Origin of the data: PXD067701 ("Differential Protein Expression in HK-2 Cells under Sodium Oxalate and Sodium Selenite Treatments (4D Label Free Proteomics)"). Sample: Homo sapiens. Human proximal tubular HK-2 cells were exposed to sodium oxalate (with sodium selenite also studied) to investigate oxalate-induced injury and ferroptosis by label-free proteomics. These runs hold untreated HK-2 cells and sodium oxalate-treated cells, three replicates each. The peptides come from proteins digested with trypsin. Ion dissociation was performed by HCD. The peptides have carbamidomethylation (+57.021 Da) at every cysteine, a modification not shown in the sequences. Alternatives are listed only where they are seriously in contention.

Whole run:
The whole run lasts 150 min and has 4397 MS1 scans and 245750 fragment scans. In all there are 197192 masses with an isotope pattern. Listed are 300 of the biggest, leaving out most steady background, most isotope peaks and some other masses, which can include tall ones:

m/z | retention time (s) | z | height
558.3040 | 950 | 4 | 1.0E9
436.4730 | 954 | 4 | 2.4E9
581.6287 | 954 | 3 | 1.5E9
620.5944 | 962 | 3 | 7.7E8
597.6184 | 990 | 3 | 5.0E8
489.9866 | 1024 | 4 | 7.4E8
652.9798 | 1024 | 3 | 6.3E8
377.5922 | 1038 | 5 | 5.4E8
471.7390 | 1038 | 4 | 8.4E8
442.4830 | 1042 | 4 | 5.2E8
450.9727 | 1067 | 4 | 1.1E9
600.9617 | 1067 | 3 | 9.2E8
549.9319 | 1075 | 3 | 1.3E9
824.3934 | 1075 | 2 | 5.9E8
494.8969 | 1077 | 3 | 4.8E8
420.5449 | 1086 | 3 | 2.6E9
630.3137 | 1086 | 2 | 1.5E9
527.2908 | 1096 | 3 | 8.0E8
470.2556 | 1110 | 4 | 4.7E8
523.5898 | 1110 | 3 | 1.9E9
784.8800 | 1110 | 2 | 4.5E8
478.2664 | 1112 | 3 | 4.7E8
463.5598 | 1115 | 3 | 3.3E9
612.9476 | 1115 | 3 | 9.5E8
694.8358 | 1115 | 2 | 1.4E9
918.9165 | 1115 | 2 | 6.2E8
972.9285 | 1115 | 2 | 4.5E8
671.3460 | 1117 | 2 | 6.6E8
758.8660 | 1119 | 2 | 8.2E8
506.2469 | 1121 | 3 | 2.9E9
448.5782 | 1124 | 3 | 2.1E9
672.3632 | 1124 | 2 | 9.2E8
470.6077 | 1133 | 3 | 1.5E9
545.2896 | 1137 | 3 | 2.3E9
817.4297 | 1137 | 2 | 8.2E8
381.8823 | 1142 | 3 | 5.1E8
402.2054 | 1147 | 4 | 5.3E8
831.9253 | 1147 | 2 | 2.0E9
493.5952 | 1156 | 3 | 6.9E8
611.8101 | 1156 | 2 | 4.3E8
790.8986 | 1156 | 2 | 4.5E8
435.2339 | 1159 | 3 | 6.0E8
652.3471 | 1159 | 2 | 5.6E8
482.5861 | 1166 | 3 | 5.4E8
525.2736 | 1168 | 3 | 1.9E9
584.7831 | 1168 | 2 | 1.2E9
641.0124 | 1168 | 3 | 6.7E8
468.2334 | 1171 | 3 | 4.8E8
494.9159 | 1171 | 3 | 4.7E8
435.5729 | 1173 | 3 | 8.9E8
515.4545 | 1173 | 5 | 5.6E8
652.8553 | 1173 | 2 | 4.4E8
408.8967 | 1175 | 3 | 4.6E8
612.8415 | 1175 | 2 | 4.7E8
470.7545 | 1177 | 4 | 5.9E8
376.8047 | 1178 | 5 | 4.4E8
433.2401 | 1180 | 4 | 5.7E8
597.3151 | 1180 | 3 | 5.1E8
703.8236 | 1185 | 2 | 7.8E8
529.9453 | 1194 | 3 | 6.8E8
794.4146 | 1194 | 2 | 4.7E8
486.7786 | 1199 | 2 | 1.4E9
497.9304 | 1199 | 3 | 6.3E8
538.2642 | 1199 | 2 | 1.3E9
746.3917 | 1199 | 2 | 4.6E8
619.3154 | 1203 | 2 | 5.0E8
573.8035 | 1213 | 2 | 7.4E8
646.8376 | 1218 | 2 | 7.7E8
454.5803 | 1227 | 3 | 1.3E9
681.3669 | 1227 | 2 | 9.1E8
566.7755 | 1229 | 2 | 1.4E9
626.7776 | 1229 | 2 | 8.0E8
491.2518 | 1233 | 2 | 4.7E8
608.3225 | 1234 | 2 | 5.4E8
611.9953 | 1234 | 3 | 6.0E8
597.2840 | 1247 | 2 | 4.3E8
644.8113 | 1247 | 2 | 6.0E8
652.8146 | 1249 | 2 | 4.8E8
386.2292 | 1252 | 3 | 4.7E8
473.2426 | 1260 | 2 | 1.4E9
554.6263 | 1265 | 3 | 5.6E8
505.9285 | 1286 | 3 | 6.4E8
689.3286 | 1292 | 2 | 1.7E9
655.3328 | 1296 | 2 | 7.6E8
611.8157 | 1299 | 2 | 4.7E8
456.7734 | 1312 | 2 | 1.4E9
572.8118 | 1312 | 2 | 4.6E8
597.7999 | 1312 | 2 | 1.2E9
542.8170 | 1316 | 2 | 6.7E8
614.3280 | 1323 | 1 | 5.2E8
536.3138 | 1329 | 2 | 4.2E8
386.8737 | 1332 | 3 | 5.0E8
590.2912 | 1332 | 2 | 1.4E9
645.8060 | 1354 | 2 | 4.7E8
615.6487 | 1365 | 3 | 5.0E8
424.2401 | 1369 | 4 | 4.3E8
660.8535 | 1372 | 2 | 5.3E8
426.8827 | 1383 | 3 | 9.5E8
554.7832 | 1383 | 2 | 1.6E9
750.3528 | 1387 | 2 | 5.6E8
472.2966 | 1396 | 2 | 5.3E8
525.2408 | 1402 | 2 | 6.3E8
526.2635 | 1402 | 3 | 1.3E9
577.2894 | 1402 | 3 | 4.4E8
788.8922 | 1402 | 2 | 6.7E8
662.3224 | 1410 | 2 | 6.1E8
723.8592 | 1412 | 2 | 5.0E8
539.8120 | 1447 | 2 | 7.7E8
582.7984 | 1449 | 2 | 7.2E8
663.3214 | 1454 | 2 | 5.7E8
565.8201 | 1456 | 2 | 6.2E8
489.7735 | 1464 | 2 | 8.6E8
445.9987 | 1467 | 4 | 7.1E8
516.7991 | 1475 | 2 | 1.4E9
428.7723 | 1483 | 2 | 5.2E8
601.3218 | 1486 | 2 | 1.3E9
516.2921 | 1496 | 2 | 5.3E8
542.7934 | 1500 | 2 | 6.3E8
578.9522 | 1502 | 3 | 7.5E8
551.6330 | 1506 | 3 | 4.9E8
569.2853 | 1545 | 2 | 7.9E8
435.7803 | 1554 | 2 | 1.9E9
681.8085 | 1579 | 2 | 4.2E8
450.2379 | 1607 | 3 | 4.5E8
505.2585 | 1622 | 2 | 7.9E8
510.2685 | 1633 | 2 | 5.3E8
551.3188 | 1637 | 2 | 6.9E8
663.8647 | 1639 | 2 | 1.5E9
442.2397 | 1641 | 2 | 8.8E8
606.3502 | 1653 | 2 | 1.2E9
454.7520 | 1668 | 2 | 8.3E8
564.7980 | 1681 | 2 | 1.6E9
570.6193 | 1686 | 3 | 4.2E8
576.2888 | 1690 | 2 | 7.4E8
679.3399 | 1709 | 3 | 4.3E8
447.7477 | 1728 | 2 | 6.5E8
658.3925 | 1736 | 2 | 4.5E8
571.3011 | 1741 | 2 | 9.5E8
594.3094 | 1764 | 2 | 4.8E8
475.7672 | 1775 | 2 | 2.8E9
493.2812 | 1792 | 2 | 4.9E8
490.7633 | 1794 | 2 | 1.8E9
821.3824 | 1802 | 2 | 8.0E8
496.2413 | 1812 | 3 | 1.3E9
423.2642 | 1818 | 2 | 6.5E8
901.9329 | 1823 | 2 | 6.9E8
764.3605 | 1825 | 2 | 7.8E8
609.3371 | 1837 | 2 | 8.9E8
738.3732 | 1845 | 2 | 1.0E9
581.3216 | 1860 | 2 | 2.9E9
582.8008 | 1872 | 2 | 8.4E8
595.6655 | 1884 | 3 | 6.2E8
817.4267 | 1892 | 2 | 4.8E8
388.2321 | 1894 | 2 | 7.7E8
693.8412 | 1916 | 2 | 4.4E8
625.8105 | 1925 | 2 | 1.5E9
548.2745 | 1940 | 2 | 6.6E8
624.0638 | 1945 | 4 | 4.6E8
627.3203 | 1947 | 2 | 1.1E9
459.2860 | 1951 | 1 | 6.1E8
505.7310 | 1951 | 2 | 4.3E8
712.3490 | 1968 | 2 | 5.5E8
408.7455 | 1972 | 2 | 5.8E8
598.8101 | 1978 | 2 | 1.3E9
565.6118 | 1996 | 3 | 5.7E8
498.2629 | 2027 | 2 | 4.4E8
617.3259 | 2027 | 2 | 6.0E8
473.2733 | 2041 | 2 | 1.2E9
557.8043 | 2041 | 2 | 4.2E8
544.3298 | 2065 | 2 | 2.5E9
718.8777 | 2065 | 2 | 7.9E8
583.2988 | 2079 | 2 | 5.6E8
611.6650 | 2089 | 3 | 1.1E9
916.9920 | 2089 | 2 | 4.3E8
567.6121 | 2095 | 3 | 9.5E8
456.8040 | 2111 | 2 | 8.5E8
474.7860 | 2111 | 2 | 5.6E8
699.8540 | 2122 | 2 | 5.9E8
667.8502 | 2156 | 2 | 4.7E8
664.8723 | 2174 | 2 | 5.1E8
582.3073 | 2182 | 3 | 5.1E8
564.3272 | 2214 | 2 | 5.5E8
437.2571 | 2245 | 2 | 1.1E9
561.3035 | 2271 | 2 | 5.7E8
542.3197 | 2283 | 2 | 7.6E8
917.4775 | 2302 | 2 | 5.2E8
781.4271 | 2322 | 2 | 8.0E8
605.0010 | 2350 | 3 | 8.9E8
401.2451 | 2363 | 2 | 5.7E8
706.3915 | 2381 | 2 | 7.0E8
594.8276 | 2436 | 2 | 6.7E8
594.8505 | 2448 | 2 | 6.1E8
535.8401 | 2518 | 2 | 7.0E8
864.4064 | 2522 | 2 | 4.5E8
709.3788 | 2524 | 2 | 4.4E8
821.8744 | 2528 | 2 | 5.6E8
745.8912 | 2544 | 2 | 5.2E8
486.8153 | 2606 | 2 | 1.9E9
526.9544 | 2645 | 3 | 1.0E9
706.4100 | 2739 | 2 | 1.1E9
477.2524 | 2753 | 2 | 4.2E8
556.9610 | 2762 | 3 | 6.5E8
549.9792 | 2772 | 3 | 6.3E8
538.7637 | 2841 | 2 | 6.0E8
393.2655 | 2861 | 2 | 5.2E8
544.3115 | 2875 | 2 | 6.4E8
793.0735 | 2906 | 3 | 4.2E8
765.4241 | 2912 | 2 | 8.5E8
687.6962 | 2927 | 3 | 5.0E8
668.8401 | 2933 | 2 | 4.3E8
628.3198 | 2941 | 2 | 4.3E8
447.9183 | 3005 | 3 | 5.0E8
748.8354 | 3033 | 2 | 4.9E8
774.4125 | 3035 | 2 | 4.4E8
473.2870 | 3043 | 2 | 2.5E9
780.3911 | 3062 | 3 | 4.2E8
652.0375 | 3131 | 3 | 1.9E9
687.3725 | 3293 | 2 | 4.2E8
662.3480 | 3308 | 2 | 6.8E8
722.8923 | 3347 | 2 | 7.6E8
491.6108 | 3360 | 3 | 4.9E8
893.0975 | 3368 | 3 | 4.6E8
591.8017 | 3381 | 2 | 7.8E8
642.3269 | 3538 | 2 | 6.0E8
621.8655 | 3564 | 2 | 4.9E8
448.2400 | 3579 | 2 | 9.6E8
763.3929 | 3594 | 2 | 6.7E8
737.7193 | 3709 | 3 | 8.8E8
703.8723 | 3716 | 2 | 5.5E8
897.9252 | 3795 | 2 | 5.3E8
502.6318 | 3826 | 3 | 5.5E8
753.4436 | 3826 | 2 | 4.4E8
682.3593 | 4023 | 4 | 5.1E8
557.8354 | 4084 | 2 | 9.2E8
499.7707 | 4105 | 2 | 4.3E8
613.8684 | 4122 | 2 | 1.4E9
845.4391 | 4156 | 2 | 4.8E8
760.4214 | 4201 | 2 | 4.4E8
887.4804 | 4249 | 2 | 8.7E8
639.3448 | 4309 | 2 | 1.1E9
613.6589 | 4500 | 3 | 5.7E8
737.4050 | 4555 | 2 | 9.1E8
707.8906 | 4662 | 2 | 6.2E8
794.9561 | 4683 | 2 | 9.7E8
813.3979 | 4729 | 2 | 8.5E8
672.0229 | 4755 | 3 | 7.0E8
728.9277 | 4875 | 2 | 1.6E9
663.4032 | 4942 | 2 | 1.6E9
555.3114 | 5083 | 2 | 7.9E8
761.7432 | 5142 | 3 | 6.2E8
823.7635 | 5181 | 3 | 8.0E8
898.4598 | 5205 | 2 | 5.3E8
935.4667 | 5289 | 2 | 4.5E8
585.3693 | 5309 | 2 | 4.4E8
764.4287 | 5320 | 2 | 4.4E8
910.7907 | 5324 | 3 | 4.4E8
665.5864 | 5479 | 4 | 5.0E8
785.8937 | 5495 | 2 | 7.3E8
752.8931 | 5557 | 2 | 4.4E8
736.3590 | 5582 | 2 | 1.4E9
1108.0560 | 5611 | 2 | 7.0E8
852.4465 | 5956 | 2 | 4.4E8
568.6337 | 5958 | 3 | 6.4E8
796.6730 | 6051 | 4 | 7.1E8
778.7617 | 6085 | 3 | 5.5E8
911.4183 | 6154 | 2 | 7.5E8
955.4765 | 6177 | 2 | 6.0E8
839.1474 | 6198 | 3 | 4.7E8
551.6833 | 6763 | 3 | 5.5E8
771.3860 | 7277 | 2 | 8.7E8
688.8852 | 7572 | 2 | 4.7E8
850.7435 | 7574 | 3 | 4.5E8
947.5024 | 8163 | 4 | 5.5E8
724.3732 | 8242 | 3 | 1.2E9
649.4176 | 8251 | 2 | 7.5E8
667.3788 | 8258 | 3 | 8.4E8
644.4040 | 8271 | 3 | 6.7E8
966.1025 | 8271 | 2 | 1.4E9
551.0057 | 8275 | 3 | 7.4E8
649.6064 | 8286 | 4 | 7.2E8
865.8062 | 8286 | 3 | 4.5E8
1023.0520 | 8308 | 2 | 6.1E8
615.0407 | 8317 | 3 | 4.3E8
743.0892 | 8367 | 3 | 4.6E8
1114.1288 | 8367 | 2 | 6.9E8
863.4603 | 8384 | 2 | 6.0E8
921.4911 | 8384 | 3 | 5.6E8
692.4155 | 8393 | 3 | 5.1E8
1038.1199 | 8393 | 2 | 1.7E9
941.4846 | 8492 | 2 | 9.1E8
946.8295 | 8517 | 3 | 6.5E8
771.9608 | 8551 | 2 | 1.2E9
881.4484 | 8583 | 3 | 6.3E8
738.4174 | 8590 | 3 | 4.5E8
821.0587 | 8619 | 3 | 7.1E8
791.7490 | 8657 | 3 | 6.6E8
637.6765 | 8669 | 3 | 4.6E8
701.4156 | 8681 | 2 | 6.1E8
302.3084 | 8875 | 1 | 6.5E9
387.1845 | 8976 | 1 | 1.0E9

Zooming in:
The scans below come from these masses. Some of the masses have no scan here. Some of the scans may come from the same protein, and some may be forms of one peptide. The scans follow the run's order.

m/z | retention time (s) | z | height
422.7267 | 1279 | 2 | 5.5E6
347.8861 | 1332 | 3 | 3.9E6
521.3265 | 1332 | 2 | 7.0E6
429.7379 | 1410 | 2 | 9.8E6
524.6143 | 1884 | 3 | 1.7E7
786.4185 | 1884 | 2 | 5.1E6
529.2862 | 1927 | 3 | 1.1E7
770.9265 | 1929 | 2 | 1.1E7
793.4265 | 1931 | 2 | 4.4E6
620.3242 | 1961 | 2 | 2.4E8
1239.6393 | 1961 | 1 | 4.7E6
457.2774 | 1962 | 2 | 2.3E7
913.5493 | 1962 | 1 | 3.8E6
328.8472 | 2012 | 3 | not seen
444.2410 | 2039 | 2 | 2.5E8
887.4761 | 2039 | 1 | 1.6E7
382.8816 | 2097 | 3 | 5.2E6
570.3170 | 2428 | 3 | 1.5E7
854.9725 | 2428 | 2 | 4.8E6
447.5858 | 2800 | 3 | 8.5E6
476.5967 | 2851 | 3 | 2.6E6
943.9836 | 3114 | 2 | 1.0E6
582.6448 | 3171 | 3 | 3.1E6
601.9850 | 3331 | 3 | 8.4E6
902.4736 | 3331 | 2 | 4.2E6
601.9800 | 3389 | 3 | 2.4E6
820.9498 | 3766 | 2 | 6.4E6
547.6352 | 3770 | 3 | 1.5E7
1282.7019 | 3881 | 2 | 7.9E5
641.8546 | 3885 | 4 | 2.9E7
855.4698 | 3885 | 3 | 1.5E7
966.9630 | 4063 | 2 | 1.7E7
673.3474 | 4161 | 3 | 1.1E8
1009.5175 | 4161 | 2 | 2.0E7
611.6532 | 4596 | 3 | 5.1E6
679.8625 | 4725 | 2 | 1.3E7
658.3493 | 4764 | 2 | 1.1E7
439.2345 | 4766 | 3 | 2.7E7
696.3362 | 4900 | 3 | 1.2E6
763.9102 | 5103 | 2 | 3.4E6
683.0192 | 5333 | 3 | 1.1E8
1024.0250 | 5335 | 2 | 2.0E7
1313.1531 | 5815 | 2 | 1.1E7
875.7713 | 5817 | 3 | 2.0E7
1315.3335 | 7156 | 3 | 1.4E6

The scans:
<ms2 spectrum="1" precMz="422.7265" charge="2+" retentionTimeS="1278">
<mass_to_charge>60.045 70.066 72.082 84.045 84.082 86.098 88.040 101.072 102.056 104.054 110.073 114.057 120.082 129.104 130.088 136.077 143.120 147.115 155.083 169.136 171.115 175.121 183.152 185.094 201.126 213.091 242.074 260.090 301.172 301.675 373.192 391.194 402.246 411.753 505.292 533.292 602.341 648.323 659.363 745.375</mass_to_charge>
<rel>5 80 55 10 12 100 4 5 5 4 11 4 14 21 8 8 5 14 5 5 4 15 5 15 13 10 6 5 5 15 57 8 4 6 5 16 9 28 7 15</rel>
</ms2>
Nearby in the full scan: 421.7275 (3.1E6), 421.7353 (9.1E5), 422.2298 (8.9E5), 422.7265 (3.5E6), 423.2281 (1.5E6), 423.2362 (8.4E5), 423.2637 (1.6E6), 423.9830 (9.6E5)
Peak identities: imm. L/I 86.098, imm. P 70.066, y6^2 373.192, imm. V 72.082, y5 648.323, y4 533.292, y1 175.121, y6 745.375, int(PD-28) 185.094, int(PD) 213.091, a2 169.136, imm. M 104.054, imm. D 88.040
Call: VPDMNIR
ID confidence: confident, 99%

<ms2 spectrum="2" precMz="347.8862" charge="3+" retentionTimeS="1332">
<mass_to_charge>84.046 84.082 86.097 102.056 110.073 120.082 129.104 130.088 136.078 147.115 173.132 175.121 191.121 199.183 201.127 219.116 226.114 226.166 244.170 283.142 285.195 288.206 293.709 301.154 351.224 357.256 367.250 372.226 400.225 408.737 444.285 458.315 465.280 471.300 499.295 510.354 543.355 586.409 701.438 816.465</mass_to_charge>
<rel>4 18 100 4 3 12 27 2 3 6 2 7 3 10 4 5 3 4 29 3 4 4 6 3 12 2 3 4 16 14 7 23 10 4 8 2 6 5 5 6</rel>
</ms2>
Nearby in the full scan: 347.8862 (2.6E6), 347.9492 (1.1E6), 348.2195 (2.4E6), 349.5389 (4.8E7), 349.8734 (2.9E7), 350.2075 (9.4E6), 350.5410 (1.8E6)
Peak identities: imm. L/I 86.097, y2 244.170, y1-18 129.104, imm. K-17 84.082, b4 400.225, b5 499.295, y4 444.285, y1 147.115, y5 543.355, int(SL) 201.127, a5 471.300, b3 301.154, b3-18 283.142, y1-17 130.088, int(SL-28) 173.132, y3 357.256
Call: KGDVVVSLPK
ID confidence: confident, 99%

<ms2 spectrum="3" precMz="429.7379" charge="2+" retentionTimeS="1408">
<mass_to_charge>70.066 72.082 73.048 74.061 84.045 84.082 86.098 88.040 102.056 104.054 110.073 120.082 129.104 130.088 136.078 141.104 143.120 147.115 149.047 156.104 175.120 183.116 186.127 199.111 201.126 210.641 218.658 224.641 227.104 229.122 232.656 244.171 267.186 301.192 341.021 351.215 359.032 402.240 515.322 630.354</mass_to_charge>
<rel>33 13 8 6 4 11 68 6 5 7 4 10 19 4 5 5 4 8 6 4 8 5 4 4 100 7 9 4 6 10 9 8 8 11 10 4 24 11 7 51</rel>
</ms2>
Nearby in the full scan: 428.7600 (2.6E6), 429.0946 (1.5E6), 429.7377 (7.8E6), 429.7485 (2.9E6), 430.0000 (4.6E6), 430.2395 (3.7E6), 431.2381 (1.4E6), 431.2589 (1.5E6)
Peak identities: a2 201.126, imm. L/I 86.098, y6 630.354, imm. P 70.066, y1-18 129.104, y4 402.240, y3 301.192, imm. K-17 84.082, b2 229.122, y2 244.171, y1 147.115, y5 515.322, a1 88.040, imm. T 74.061, y1-17 130.088
Call: DIDITGPK
ID confidence: confident, 99%

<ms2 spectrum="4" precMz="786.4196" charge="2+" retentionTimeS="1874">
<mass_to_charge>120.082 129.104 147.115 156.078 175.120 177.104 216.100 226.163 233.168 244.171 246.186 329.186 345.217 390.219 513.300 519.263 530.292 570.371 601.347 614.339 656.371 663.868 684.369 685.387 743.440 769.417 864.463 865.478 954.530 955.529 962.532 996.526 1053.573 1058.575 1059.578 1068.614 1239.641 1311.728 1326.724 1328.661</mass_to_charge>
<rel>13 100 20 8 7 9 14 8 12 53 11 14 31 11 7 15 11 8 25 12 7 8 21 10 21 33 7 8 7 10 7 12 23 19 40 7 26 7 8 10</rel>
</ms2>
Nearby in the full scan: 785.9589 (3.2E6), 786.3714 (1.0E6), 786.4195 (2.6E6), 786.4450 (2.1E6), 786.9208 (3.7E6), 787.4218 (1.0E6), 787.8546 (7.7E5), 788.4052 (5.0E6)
Peak identities: y1-18 129.104, y2 244.171, y12 1239.641, y10 1053.573, y13^2 684.369, y1 147.115, b5 519.263, imm. F 120.082, b4 390.219, b13 1328.661, y6 685.387, a2 177.104, y5 570.371
Call: GFKGEGPDVDVNLPK
ID confidence: confident, 99%

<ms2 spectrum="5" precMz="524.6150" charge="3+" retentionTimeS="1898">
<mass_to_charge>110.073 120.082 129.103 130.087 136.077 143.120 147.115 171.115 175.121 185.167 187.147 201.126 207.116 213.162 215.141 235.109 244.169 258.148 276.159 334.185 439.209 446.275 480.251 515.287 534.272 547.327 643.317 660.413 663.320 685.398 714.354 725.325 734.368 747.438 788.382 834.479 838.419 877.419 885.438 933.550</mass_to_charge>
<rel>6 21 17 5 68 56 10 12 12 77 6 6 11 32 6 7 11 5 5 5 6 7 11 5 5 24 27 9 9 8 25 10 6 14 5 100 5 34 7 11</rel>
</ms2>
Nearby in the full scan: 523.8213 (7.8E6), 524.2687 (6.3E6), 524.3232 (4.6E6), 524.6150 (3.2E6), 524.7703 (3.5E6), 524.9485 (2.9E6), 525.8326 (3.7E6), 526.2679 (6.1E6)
Same neutral mass as scan 4, at another charge and at about the same time. The peaks in common include that scan's y1, y2 and y6.
Peak identities: imm. F 120.082, y1-18 129.103, y2 244.169, y1 147.115, y6 685.398, y1-17 130.087
Call: GFKGEGPDVDVNLPK
ID confidence: tentative, 60%

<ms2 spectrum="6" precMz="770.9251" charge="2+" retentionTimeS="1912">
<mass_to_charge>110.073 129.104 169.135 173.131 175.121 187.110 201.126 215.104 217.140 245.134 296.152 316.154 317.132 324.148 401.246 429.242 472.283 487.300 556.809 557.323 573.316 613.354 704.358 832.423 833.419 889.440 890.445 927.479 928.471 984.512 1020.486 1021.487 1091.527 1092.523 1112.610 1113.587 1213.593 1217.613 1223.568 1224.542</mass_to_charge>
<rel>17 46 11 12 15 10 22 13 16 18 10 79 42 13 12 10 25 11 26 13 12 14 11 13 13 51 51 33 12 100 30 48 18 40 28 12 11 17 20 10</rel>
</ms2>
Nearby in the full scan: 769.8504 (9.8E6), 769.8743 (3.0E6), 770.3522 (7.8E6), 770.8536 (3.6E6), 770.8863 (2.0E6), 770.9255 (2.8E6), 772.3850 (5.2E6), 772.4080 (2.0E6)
Peak identities: y10 984.512, b3 316.154, y1-18 129.104, y11 1112.610, y11^2 556.809, b2 201.126, y12^2 613.354, a4 401.246, a2 173.131, b4 429.242
Call: SLDIKGPEVDVSGPK
ID confidence: fairly confident, 90%

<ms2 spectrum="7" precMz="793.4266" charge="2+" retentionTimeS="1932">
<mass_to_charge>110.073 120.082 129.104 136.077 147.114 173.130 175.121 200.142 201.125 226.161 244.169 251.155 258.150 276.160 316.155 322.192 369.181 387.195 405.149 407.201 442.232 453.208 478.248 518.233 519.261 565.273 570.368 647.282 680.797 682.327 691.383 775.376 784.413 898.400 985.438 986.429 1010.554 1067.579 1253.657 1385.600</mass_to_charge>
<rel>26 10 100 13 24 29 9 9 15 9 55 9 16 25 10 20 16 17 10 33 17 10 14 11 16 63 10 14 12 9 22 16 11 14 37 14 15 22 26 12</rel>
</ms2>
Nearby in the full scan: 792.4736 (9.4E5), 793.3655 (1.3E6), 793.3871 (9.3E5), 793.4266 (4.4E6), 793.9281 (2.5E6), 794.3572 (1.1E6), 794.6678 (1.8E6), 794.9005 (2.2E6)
Peak identities: y1-18 129.104, y2 244.169, y12 1253.657, y1 147.114, y13^2 691.383, y10 1067.579, b9-18^2 442.232, b5 519.261, y9 1010.554, precursor-18^2 784.413, imm. F 120.082, y5 570.368
Call: GFKGEGPEVDVNLPK
ID confidence: confident, 99%

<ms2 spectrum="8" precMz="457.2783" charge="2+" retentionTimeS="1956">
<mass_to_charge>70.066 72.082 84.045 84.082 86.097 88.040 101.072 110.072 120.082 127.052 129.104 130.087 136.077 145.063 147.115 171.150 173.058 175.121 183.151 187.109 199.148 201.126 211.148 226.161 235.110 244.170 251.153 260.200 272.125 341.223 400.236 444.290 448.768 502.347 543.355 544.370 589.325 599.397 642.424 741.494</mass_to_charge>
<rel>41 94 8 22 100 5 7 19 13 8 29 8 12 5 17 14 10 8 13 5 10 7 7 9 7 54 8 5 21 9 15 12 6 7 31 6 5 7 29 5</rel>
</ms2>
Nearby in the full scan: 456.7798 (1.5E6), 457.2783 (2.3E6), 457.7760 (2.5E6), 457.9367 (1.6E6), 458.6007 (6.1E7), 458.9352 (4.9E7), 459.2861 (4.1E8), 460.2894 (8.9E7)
Relative to scan 2, this peptide measures about 128.09 Da lighter. Shared peaks include that scan's y1, y2, y4 and y5. Shifted by that mass: scan 2's b3 to 173.058 (b2 here), b4 to 272.125 (b3 here).
Peak identities: imm. L/I 86.097, imm. V 72.082, y2 244.170, imm. P 70.066, y5 543.355, y1-18 129.104, y6 642.424, imm. K-17 84.082, b3 272.125, y1 147.115, int(VV-28) 171.150, int(LP-28) 183.151, y4 444.290, b2 173.058, int(VV) 199.148, y1-17 130.087, int(LP) 211.148, int(SL) 201.126, precursor-17^2 448.768, a2 145.063, imm. D 88.040, y7 741.494, int(VS) 187.109
Call: GDVVVSLPK
ID confidence: confident, 99%

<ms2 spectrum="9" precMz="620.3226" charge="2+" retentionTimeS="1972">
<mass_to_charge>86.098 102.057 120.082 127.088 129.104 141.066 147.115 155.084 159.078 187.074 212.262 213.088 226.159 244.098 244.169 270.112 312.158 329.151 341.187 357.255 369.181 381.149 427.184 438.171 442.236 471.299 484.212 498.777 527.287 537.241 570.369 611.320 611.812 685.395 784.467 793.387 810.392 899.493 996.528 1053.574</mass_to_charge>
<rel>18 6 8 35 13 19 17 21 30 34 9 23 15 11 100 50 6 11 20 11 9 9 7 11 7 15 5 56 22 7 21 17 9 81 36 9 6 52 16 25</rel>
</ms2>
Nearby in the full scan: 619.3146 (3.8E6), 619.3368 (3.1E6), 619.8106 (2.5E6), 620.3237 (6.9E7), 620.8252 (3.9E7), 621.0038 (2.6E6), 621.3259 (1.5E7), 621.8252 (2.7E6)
Compared with scan 4, this peptide measures about 332.19 Da lighter. The peaks in common include scan 4's y1, y2, y5, y6 and y10. Moved by the same mass: scan 4's b5 to 187.074 (b2 here).
Peak identities: y2 244.169, y6 685.395, y9^2 498.777, y8 899.493, int(GPD) 270.112, y7 784.467, int(GP-28) 127.088, b2 187.074, a2 159.078, y10 1053.574, int(PD) 213.088, y10^2 527.287, int(GP) 155.084, y5 570.369, imm. L/I 86.098, precursor-18^2 611.320, y1 147.115, y2-18 226.159, y4 471.299, y1-18 129.104, int(DVN) 329.151, y3 357.255, b3 244.098, b5-18 438.171, precursor-17^2 611.812, int(GPDV) 369.181, b6-18 537.241, int(DVNL) 442.236, imm. E 102.057, int(PDV) 312.158
Call: GEGPDVDVNLPK
ID confidence: confident, 99%

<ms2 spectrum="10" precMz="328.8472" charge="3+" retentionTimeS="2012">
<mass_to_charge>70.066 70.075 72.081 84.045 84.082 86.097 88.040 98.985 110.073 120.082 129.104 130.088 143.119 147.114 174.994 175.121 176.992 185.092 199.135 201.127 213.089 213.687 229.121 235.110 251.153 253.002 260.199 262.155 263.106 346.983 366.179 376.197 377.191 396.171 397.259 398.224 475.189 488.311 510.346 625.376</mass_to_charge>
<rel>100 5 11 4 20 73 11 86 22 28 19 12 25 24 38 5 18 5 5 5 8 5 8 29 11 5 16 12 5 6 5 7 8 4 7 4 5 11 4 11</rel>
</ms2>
Peak identities: imm. P 70.066, imm. L/I 86.097, int(DF-28) 235.110, imm. F 120.082, y1 147.114, imm. H 110.073, imm. K-17 84.082, y1-18 129.104, y2 260.199, y1-17 130.088, y5 625.376, int(LH) 251.153, imm. D 88.040, b2 213.089, int(DL) 229.121, y3 397.259, b4 475.189, a2 185.092, y3^2 199.135, int(DF) 263.106, int(DLH) 366.179, int(DL-28) 201.127, y4 510.346
Call: PDFDLHLK
ID confidence: confident, 99%

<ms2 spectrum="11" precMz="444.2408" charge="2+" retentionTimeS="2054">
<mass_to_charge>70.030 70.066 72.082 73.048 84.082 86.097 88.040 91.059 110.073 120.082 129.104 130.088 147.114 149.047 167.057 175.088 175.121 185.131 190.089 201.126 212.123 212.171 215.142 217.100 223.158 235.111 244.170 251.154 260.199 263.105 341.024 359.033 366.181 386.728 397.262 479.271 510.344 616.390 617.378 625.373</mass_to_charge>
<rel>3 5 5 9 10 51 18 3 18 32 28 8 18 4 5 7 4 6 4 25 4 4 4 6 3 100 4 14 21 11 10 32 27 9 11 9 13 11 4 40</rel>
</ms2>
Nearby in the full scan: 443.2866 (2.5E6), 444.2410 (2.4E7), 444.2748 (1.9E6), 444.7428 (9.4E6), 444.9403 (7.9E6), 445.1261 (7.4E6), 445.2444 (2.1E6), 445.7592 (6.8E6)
Relative to scan 10, this peptide measures about 97.05 Da lighter. The peaks in common include scan 10's y1, y2, y3, y4 and y5.
Peak identities: a2 235.111, imm. L/I 86.097, y5 625.373, imm. F 120.082, y1-18 129.104, int(DLH) 366.181, y2 260.199, imm. H 110.073, a1 88.040, y1 147.114, int(LH) 251.154, y4 510.344, y3 397.262, b2 263.105, imm. K-17 84.082, y6^2 386.728, y1-17 130.088, int(LH-28) 223.158
Call: DFDLHLK
ID confidence: confident, 99%

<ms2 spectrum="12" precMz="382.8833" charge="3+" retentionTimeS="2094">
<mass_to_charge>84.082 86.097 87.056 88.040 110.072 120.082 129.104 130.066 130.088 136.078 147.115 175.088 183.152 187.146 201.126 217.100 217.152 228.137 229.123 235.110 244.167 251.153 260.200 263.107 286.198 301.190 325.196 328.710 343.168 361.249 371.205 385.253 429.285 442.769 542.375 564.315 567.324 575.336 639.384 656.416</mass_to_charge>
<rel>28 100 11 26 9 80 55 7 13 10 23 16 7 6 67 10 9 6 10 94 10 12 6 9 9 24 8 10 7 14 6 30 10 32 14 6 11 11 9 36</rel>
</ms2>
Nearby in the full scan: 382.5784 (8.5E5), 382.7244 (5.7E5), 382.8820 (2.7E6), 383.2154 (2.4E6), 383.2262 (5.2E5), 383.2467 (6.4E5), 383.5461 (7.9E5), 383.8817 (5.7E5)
Peak identities: imm. L/I 86.097, a2 235.110, imm. F 120.082, int(DL-28) 201.126, y1-18 129.104, y6 656.416, y8^2 442.769, y7^2 385.253, imm. K-17 84.082, a1 88.040, y3 301.190, y1 147.115, y5 542.375, y1-17 130.088, imm. N 87.056, y2 244.167, y4 429.285, int(DL) 229.123, y6^2 328.710, b2 263.107, y6-17 639.384, int(LN) 228.137
Call: DFDLNLKGPK
ID confidence: confident, 99%

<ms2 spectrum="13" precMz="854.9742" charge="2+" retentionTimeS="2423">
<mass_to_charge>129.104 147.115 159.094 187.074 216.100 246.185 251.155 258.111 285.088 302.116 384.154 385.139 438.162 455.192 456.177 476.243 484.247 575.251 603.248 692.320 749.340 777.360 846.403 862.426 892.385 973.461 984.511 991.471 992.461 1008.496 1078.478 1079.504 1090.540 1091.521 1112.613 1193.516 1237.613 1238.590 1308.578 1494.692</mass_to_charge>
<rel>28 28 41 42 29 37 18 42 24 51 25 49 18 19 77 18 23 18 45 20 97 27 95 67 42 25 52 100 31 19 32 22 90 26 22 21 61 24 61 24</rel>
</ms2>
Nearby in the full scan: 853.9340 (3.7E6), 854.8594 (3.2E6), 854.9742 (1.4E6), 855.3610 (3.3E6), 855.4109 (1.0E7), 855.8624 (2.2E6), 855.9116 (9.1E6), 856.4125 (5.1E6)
Relative to scan 6, the neutral mass is about 168.10 Da heavier. Recurring here: that scan's y10 and y11. Moved by the same mass: that scan's b3 to 484.247 (b5 here).
Peak identities: y10 984.511, y1 147.115, y1-18 129.104, b5 484.247, y11 1112.613
Call: APSLDIKGPEVDVSGPK
ID confidence: fairly confident, 90%

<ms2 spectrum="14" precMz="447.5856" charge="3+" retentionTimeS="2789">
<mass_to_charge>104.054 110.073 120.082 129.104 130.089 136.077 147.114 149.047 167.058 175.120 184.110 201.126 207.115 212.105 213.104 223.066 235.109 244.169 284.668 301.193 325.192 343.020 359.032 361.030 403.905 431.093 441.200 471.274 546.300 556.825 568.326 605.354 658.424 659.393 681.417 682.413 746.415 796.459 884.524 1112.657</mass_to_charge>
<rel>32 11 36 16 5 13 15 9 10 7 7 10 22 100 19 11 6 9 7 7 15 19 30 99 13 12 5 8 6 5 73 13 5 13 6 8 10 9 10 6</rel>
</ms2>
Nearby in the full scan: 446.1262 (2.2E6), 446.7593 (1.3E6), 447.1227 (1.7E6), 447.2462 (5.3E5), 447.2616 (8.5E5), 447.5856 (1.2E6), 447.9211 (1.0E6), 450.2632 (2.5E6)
Peak identities: imm. M 104.054, y1-18 129.104, y1 147.114, y11^3 403.905, y11^2 605.354, y8 884.524, y2 244.169, y3 301.193, y10 1112.657, y10^2 556.825, y1-17 130.089
Call: MPDIDLNLKGPK
ID confidence: tentative, 45%
Lower-ranked matches: MPDLDLNLKGPK (tentative, 45%)
Mass alone cannot separate the I and L versions.

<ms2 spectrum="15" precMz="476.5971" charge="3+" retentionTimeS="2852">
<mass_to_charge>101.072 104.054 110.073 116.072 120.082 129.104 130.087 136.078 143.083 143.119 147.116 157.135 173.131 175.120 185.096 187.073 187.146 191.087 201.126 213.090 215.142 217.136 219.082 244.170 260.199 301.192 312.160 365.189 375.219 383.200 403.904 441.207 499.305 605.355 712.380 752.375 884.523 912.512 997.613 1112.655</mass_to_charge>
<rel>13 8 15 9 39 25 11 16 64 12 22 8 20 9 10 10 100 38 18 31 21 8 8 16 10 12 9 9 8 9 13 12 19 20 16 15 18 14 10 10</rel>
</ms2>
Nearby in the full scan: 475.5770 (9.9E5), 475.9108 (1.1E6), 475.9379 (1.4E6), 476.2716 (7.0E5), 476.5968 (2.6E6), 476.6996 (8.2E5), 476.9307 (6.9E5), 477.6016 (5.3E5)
Peak identities: a2 191.087, y1-18 129.104, y1 147.116, y4^2 215.142, y11^2 605.355, y9^2 499.305, y8 884.523, y2 244.170, y11^3 403.904, y3 301.192, y1-17 130.087, y9 997.613, y10 1112.655, imm. M 104.054, b2 219.082
Call: SMPDIDLNLKGPK
ID confidence: tentative, 50%
Lower-ranked matches: SMPDLDLNLKGPK (tentative, 50%)
Mass alone cannot separate the I and L versions.

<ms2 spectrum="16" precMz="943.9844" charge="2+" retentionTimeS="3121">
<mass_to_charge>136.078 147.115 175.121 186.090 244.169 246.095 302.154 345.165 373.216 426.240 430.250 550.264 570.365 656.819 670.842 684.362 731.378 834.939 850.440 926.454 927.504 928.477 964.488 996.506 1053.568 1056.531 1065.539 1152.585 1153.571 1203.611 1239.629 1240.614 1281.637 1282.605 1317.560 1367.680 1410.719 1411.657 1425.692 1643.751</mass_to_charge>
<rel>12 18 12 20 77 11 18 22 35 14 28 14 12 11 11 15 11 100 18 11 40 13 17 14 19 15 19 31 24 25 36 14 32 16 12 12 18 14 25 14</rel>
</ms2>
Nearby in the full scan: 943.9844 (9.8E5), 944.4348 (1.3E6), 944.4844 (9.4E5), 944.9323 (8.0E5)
Compared with scan 4, the neutral mass is about 315.13 Da heavier. Shared peaks include scan 4's y1, y2, y5, y10, y12 and y13^2.
Peak identities: y16^2 834.939, y2 244.169, y12 1239.629, int(PGFK) 430.250, y10 1053.568, y1 147.115, int(PGF) 302.154, y13^2 684.362, b16 1643.751, y5 570.365, b13 1317.560
Call: SMPGFKGEGPDVDVNLPK
ID confidence: fairly confident, 85%

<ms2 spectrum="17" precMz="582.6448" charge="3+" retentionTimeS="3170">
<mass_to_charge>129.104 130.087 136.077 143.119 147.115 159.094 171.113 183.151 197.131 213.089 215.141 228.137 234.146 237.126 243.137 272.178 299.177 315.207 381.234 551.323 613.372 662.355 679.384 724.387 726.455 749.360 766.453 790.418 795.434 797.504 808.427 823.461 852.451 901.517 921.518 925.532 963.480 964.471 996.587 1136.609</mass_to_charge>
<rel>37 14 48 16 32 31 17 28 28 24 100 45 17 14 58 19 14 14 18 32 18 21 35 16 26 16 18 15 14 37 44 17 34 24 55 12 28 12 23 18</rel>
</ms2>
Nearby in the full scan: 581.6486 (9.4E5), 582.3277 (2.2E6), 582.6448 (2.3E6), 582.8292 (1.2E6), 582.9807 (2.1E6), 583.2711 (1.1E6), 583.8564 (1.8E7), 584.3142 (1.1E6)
Peak identities: b2 228.137, y1-18 129.104, y7 852.451, y1 147.115, imm. W 159.094, y8-17 963.480, y1-17 130.087, b3 299.177
Call: INAPDVGVQGPDWHLK
ID confidence: tentative, 50%

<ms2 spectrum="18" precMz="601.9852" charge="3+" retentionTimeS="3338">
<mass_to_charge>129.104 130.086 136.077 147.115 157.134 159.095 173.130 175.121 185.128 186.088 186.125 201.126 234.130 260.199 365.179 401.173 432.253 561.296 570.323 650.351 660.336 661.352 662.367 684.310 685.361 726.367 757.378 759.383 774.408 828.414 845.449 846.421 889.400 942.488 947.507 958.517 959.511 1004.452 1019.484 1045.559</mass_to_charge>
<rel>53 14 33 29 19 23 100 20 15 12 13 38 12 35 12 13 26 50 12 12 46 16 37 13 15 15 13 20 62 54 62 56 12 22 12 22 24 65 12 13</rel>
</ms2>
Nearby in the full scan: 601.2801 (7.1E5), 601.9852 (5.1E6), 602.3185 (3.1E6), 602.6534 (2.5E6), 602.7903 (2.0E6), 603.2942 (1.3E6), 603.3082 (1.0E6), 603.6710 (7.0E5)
Peak identities: y7 774.408, y8 845.449, b8 846.421, y8-17 828.414, y1-18 129.104, y5 561.296, y2 260.199, y1 147.115, y4 432.253, b9 959.511, y9 958.517, b9-17 942.488, b7 759.383, y1-17 130.086, int(GEVD) 401.173, y10 1045.559, y7-17 757.378
Call: MKGEVDVSLANVEGDLK
ID confidence: confident, 99%

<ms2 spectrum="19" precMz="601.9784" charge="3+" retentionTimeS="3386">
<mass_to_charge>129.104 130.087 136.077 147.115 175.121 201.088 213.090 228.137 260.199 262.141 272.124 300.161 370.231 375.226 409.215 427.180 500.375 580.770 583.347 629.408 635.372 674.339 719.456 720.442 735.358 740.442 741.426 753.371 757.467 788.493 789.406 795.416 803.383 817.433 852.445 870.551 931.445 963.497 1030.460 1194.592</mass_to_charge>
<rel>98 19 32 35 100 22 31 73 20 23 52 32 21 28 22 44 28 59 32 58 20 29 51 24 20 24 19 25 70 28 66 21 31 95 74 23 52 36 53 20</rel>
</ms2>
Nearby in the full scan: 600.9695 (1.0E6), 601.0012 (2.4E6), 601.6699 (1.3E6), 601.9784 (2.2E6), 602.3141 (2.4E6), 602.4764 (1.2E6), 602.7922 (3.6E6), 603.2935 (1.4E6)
Peak identities: y1-18 129.104, y7 852.445, b2 228.137, y1 147.115, y4 583.347, y13^2 753.371, y6 795.416, y10 1194.592, y2 260.199, y1-17 130.087
Call: INAPDVDVQGPDWHLK
ID confidence: confident, 99%

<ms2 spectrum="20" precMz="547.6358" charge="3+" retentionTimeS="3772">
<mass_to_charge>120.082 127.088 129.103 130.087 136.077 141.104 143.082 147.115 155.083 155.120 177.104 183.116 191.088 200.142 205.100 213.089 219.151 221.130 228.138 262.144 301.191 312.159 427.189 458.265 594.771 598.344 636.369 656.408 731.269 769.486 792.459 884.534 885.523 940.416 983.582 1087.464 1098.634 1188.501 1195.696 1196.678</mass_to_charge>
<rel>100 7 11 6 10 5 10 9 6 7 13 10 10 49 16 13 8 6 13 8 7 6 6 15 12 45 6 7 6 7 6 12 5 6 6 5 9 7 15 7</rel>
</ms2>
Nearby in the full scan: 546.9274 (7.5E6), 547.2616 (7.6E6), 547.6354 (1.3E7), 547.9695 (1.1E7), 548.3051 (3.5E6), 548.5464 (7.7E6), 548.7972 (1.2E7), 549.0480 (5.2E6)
Peak identities: a2 200.142, y11^2 598.344, y11 1195.696, b2 228.138, y8 884.534, y1-18 129.103, y10 1098.634, y1 147.115, y3 301.191, y6 656.408, int(PDVD) 427.189, int(PDV) 312.159, y1-17 130.087
Call: NISMPDVDLNLKGPK
ID confidence: confident, 99%

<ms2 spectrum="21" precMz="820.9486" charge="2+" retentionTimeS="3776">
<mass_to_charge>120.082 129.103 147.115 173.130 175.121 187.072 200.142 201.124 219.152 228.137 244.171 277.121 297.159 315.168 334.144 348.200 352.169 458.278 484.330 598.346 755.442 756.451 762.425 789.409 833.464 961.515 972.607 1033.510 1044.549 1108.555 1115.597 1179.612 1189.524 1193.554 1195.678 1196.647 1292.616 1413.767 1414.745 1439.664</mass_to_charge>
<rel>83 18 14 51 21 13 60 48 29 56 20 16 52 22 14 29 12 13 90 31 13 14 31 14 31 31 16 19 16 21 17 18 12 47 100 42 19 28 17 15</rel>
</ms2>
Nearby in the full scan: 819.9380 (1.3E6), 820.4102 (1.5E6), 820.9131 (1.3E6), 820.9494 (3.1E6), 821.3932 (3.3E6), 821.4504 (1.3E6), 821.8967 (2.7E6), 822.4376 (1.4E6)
Same neutral mass as scan 20, in a different charge state and at about the same time. Shared peaks include that scan's b2, y1, y11 and y11^2.
Peak identities: y11 1195.678, a2 200.142, b2 228.137, b3-18 297.159, y11^2 598.346, y13 1413.767, b3 315.168, y2 244.171, y1-18 129.103, y1 147.115
Call: NISMPDVDLNLKGPK
ID confidence: leaning, 75%

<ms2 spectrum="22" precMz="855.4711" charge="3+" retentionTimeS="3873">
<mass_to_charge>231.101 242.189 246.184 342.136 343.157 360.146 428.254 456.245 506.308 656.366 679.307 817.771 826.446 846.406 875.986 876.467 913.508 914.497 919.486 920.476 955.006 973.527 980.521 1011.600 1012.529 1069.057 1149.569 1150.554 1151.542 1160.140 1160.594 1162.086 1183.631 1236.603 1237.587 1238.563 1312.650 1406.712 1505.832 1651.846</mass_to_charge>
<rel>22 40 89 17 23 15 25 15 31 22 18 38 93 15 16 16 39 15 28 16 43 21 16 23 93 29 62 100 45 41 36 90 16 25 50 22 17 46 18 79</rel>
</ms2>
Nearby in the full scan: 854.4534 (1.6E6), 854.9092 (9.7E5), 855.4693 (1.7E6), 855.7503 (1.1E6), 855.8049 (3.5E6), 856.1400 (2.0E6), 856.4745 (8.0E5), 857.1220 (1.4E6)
Peak identities: y19^2 1012.529, y15^2 826.446, y22^2 1162.086, y2 246.184, y15 1651.846, y18^2 955.006, b2 242.189, b9 913.508, y23^3 817.771, y9^2 506.308, y20^2 1069.057, y17^2 919.486, b4 428.254, y9 1011.600, b6 656.366, y11 1183.631, b19-17^2 980.521, y16^2 875.986
Call: LKGEIDASVPELEGDLRGPQVDVK
ID confidence: fairly confident, 90%

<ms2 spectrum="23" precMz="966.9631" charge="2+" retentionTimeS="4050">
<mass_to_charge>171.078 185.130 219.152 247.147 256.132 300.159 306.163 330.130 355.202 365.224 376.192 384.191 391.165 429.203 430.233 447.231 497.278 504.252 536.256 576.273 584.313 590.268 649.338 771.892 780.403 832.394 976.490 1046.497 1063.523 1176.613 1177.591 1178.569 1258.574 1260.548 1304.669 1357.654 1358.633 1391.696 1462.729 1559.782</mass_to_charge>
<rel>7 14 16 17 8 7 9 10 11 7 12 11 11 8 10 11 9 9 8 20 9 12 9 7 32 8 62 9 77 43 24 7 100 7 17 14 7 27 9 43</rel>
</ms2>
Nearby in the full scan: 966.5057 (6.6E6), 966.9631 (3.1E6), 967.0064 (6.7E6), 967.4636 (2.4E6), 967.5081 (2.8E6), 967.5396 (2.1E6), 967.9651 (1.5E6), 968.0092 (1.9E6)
Peak identities: y11 1258.574, b5 576.273, b2 247.147, a2 219.152, y12 1357.654, y5 590.268, b3 376.192, b4 447.231, y4 430.233, y9 1046.497, int(VEAE) 429.203, y7 832.394, int(VEA) 300.159
Call: FVEAEVPDVDLECPDAK
ID confidence: confident, 99%

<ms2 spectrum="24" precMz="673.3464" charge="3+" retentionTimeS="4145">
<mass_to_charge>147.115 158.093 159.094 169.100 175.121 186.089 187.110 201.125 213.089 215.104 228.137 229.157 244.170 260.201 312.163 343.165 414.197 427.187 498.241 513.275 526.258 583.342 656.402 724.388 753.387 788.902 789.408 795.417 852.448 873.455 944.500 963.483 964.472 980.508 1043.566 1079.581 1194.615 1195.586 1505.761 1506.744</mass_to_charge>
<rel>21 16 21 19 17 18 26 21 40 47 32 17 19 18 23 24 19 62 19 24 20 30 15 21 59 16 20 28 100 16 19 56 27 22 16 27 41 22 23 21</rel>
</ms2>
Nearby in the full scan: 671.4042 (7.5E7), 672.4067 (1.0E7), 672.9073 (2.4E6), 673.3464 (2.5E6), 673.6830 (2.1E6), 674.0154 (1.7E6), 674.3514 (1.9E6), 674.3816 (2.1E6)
Relative to scan 19, the neutral mass is about 214.10 Da heavier. Recurring here: scan 19's y1, y2, y4, y6, y7, y10 and y13^2.
Peak identities: y7 852.448, int(PDVD) 427.187, y13^2 753.387, y8-17 963.483, b2 215.104, y10 1194.615, int(PD) 213.089, int(IN) 228.137, y4 583.342, y6 795.417, y9 1079.581, a2 187.110, b5 513.275, int(DIN) 343.165, y13 1505.761, y8 980.508, imm. W 159.094, y1 147.115, int(PDVDV) 526.258, y14^2 iso1 789.408, int(AP) 169.100, int(NA) 186.089, y2 260.201, int(NA-28) 158.093, y14^2 788.902
Call: VDINAPDVDVQGPDWHLK
ID confidence: confident, 99%

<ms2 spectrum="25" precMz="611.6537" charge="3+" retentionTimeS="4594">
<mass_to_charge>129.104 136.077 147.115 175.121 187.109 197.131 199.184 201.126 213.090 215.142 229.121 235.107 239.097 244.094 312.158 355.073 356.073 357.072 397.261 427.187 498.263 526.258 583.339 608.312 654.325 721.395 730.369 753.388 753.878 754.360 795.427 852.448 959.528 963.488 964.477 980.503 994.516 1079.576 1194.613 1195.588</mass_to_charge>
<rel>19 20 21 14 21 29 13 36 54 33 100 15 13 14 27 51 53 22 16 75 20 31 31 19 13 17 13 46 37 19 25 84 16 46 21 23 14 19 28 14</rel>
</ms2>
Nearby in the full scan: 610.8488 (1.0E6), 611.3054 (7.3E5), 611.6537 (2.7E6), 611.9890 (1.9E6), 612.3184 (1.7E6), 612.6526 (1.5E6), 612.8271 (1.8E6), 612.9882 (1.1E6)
Peak identities: b2 229.121, y7 852.448, int(DVPD) 427.187, int(PD) 213.090, b9-18 963.488, y13^2 753.388, a2 201.126, int(PDVDV) 526.258, y4 583.339, int(VP) 197.131, y10 1194.613, int(DVP) 312.158, y6 795.427, y8 980.503, b9-17 964.477, y1 147.115, y1-18 129.104, y9 1079.576, b7 754.360, y3 397.261
Call: IDVPDVDVQGPDWHLK
ID confidence: confident, 99%

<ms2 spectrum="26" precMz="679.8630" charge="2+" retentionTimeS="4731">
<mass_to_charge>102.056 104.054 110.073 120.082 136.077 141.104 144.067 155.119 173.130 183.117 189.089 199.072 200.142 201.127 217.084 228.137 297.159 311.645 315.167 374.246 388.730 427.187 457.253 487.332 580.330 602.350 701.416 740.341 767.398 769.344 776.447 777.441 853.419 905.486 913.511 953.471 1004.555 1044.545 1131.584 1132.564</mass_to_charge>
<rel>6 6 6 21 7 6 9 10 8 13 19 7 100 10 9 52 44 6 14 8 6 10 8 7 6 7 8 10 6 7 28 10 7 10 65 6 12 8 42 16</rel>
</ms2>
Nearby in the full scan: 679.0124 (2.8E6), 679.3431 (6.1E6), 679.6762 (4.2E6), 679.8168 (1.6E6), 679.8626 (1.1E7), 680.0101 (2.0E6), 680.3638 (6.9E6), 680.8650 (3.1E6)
Relative to scan 20, the neutral mass is about 282.17 Da lighter. Shared peaks include that scan's b2. Shifted by that mass, divided by the ion's charge: scan 20's y8 to 602.350 (y5 here), y11 to 913.511 (y8 here), y11^2 to 457.253 (y8^2 here).
Peak identities: a2 200.142, y8 913.511, b2 228.137, b3-18 297.159, y10 1131.584, b3 315.167, int(PDVD) 427.187, b7-17 740.341, y9 1044.545, y3 374.246, y6 701.416, y8^2 457.253, y4 487.332, y5 602.350, imm. M 104.054
Call: NISMPDVDLNLK
ID confidence: confident, 99%

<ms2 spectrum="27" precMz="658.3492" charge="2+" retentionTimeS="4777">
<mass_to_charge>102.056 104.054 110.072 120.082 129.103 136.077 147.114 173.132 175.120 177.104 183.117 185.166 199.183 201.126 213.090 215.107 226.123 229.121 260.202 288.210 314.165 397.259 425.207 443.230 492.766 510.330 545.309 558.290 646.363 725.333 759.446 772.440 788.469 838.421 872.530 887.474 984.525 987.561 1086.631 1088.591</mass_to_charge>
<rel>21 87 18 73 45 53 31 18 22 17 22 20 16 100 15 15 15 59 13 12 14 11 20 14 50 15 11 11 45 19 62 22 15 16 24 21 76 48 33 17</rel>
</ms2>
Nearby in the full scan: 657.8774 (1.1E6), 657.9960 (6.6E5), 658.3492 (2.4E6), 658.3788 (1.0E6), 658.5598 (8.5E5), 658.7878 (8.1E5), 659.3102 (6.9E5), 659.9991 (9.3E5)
Against scan 10, this peptide measures about 331.16 Da heavier. The peaks in common include that scan's y1, y2 and y3.
Peak identities: b2 201.126, imm. M 104.054, y8 984.525, imm. F 120.082, int(DL) 229.121, y8^2 492.766, y1-18 129.103, y1 147.114, y6 772.440, b2-18 183.117, y7 887.474, int(PDFDLH) 725.333, a2 173.132, imm. H 110.072, int(PD) 213.090, y2 260.202, y3 397.259, y9^2 558.290
Call: ISMPDFDLHLK
ID confidence: confident, 99%

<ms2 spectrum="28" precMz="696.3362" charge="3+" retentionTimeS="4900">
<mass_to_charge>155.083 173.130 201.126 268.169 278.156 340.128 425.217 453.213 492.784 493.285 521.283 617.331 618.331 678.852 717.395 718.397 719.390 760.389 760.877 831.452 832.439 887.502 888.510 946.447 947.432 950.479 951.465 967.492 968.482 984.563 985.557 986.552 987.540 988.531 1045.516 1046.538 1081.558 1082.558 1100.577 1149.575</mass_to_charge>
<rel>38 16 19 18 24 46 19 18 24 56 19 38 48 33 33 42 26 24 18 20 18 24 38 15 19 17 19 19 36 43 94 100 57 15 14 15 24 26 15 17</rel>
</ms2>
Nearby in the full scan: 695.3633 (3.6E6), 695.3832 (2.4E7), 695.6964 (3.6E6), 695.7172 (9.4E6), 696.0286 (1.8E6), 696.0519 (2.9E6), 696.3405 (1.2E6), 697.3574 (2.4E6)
Peak identities: b2 155.083, y2-17 201.126, y8 947.432
Call: GPFVEAEVPDVDLECPDAK
ID confidence: tentative, 60%

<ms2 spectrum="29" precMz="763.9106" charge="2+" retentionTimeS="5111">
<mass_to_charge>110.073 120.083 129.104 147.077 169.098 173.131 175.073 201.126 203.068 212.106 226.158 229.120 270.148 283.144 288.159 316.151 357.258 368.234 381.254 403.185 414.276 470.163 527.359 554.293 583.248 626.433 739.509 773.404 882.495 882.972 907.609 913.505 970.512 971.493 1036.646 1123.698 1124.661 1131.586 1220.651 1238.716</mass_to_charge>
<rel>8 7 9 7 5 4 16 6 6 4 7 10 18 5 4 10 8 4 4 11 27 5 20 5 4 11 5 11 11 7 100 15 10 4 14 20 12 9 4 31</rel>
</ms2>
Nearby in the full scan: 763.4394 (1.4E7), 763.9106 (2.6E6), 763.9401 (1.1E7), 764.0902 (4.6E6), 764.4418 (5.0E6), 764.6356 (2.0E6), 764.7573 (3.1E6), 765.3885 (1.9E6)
Peak identities: y8 913.505, y10 1131.586, y1-18 129.104, b2 169.098, b3 283.144
Call: APNISMPDVDLNLK
ID confidence: fairly confident, 90%

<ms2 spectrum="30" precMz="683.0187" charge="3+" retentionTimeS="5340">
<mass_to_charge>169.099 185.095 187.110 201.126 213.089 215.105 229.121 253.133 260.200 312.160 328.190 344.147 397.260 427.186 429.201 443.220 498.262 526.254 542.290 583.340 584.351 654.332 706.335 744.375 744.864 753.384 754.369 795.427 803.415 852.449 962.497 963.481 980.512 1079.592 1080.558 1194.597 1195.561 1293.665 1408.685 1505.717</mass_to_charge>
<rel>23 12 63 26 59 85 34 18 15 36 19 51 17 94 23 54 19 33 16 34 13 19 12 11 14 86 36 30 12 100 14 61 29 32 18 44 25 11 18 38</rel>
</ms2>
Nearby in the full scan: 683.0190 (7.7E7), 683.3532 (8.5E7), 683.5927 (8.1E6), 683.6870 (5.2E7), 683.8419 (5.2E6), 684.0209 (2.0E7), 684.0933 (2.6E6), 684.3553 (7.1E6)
Relative to scan 25, this peptide measures about 214.10 Da heavier. Shared peaks include that scan's y3, y4, y6, y7, y8, y9, y10 and y13^2. Shifted by that mass: scan 25's b2 to 443.220 (b4 here).
Peak identities: y7 852.449, int(DVPD) 427.186, y13^2 753.384, b2 215.105, a2 187.110, y8-17 963.481, int(PD) 213.089, b4 443.220, int(DID) 344.147, y10 1194.597, b7 754.369, int(DVP) 312.160, int(DI) 229.121, y4 583.340, int(PDVDV) 526.254, y9 1079.592, y6 795.427, y8 980.512, int(DI-28) 201.126, int(DVDV) 429.201, b3 328.190, y12 1408.685, y3 397.260, b5 542.290, y2 260.200, y13-17^2 744.864, y8-18 962.497, int(PD-28) 185.095, y13-18^2 744.375, y11 1293.665
Call: VDIDVPDVDVQGPDWHLK
ID confidence: confident, 99%

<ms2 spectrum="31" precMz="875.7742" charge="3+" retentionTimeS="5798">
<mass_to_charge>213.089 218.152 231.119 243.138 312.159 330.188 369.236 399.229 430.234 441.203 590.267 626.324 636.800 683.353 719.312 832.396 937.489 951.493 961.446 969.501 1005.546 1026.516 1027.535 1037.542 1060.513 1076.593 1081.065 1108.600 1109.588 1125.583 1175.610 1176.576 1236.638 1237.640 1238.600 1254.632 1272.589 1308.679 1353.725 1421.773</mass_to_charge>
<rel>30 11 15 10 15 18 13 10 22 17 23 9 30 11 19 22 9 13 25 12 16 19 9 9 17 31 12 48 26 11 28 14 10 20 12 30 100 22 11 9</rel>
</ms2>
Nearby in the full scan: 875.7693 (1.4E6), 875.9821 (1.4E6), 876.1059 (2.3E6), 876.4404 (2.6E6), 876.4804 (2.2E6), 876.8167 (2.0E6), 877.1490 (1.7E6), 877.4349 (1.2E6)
Peak identities: y11 1272.589, y11^2 636.800, b13 1254.632, int(PD) 213.089, y8 961.446, y5 590.267, y4 430.234, y7 832.396, y6 719.312, b11 1026.516, y9 1060.513, int(EVPD) 441.203, int(VPD) 312.159, b10-18 951.493, b10 969.501, b12 1125.583, y2 218.152, b13-18 1236.638, b2 243.138
Call: LEGDLTGPSVGVEVPDVELECPDAK
ID confidence: confident, 99%

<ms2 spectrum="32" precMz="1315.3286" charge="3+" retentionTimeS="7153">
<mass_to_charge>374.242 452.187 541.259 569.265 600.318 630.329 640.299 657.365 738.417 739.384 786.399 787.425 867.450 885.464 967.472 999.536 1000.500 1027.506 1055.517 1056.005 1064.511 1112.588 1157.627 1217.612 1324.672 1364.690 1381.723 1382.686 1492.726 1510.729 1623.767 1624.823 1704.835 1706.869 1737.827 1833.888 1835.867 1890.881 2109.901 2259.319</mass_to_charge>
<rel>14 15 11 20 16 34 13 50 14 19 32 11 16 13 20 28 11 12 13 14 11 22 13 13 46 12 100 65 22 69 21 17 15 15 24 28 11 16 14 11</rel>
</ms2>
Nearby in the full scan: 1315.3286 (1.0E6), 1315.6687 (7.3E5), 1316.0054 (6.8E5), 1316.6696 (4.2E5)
Peak identities: y14 1381.723, y15 1510.729, y7 657.365, y13 1324.672, y8 786.399, b18 1833.888, y11 1112.588, y15-18 1492.726, b6 569.265, b10 967.472, b15^2 739.384, y9-18 867.450, b38-17^2 1890.881, y21^2 1056.005, y4 374.242, y9 885.464, b24^2 1217.612, b7 640.299, b14 1364.690, y20^2 1027.506, b11 1064.511
Call: AEGPDVAVDLPKGDINIEGPSMN[+0.9840]IEGPDLNVEGPEGGLK
ID confidence: tentative, 50%
Lower-ranked matches: AEGPDVAVDLPKGDIN[+0.9840]IEGPSMNIEGPDLNVEGPEGGLK (doubtful, 20%)
Localization is not certain.

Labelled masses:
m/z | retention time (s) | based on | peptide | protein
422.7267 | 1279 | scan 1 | VPDMNIR | AHNAK
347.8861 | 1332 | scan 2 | KGDVVVSLPK | AHNAK
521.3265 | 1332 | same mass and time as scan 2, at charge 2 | KGDVVVSLPK | AHNAK
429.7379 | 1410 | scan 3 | DIDITGPK | AHNAK
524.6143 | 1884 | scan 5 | GFKGEGPDVDVNLPK (uncertain) | AHNAK, if the peptide is right
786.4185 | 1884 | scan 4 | GFKGEGPDVDVNLPK | AHNAK
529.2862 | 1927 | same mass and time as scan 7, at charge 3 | GFKGEGPEVDVNLPK | AHNAK
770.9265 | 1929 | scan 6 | SLDIKGPEVDVSGPK | AHNAK
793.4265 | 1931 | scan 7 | GFKGEGPEVDVNLPK | AHNAK
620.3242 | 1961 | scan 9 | GEGPDVDVNLPK | AHNAK
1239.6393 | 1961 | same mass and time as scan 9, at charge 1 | GEGPDVDVNLPK | AHNAK
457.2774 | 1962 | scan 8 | GDVVVSLPK | AHNAK
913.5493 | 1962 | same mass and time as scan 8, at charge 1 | GDVVVSLPK | AHNAK
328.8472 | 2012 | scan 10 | PDFDLHLK | AHNAK
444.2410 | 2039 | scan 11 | DFDLHLK | AHNAK
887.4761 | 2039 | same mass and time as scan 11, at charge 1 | DFDLHLK | AHNAK
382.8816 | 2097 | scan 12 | DFDLNLKGPK | AHNAK
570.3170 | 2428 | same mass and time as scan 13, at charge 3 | APSLDIKGPEVDVSGPK | AHNAK
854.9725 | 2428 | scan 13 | APSLDIKGPEVDVSGPK | AHNAK
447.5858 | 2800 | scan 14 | MPDIDLNLKGPK (I or L uncertain) | AHNAK
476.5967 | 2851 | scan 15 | SMPDIDLNLKGPK (I or L uncertain) | AHNAK
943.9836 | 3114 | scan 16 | SMPGFKGEGPDVDVNLPK | AHNAK
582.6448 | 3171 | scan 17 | INAPDVGVQGPDWHLK (uncertain) | AHNAK, if the peptide is right
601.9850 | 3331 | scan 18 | MKGEVDVSLANVEGDLK | AHNAK
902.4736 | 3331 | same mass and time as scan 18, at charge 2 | MKGEVDVSLANVEGDLK | AHNAK
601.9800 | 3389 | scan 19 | INAPDVDVQGPDWHLK | AHNAK
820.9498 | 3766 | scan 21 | NISMPDVDLNLKGPK (uncertain) | AHNAK, if the peptide is right
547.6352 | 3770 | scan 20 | NISMPDVDLNLKGPK | AHNAK
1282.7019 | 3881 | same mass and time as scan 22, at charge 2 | LKGEIDASVPELEGDLRGPQVDVK | AHNAK
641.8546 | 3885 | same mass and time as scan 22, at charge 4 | LKGEIDASVPELEGDLRGPQVDVK | AHNAK
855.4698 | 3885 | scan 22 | LKGEIDASVPELEGDLRGPQVDVK | AHNAK
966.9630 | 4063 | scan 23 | FVEAEVPDVDLECPDAK | AHNAK
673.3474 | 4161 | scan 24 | VDINAPDVDVQGPDWHLK | AHNAK
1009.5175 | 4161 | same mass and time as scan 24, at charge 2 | VDINAPDVDVQGPDWHLK | AHNAK
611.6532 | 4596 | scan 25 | IDVPDVDVQGPDWHLK | AHNAK
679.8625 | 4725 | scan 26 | NISMPDVDLNLK | AHNAK
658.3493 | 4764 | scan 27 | ISMPDFDLHLK | AHNAK
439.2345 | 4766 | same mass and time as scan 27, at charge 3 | ISMPDFDLHLK | AHNAK
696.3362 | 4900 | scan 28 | GPFVEAEVPDVDLECPDAK (uncertain) | AHNAK, if the peptide is right
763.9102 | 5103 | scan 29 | APNISMPDVDLNLK | AHNAK
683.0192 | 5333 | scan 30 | VDIDVPDVDVQGPDWHLK | AHNAK
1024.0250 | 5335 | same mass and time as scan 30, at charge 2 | VDIDVPDVDVQGPDWHLK | AHNAK
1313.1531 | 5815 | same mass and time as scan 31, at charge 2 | LEGDLTGPSVGVEVPDVELECPDAK | AHNAK
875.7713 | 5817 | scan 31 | LEGDLTGPSVGVEVPDVELECPDAK | AHNAK
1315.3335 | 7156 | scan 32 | AEGPDVAVDLPKGDINIEGPSMN[+0.9840]IEGPDLNVEGPEGGLK (uncertain) | AHNAK, if the peptide is right

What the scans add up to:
- Scans 1, 2, 3, 4, 6, 7, 8, 9, 10, 11, 12, 13, 14, 15, 16, 18, 19, 20, 22, 23, 24, 25, 26, 27, 29, 30 and 31: 27 peptides of Neuroblast differentiation-associated protein AHNAK (AHNAK, Q09666). These scans cover residues 1795-1818, 1821-1837, 1880-1904, 2255-2269, 2450-2466, 2484-2490, 2579-2589, 2708-2720, 2775-2792, 3132-3149, 3233-3249, 3324-3340, 3377-3384, 3675-3684, 3686-3695 and 4170-4187 of its 5890 residues. Scans 5, 17, 21, 28 and 32 may belong here too.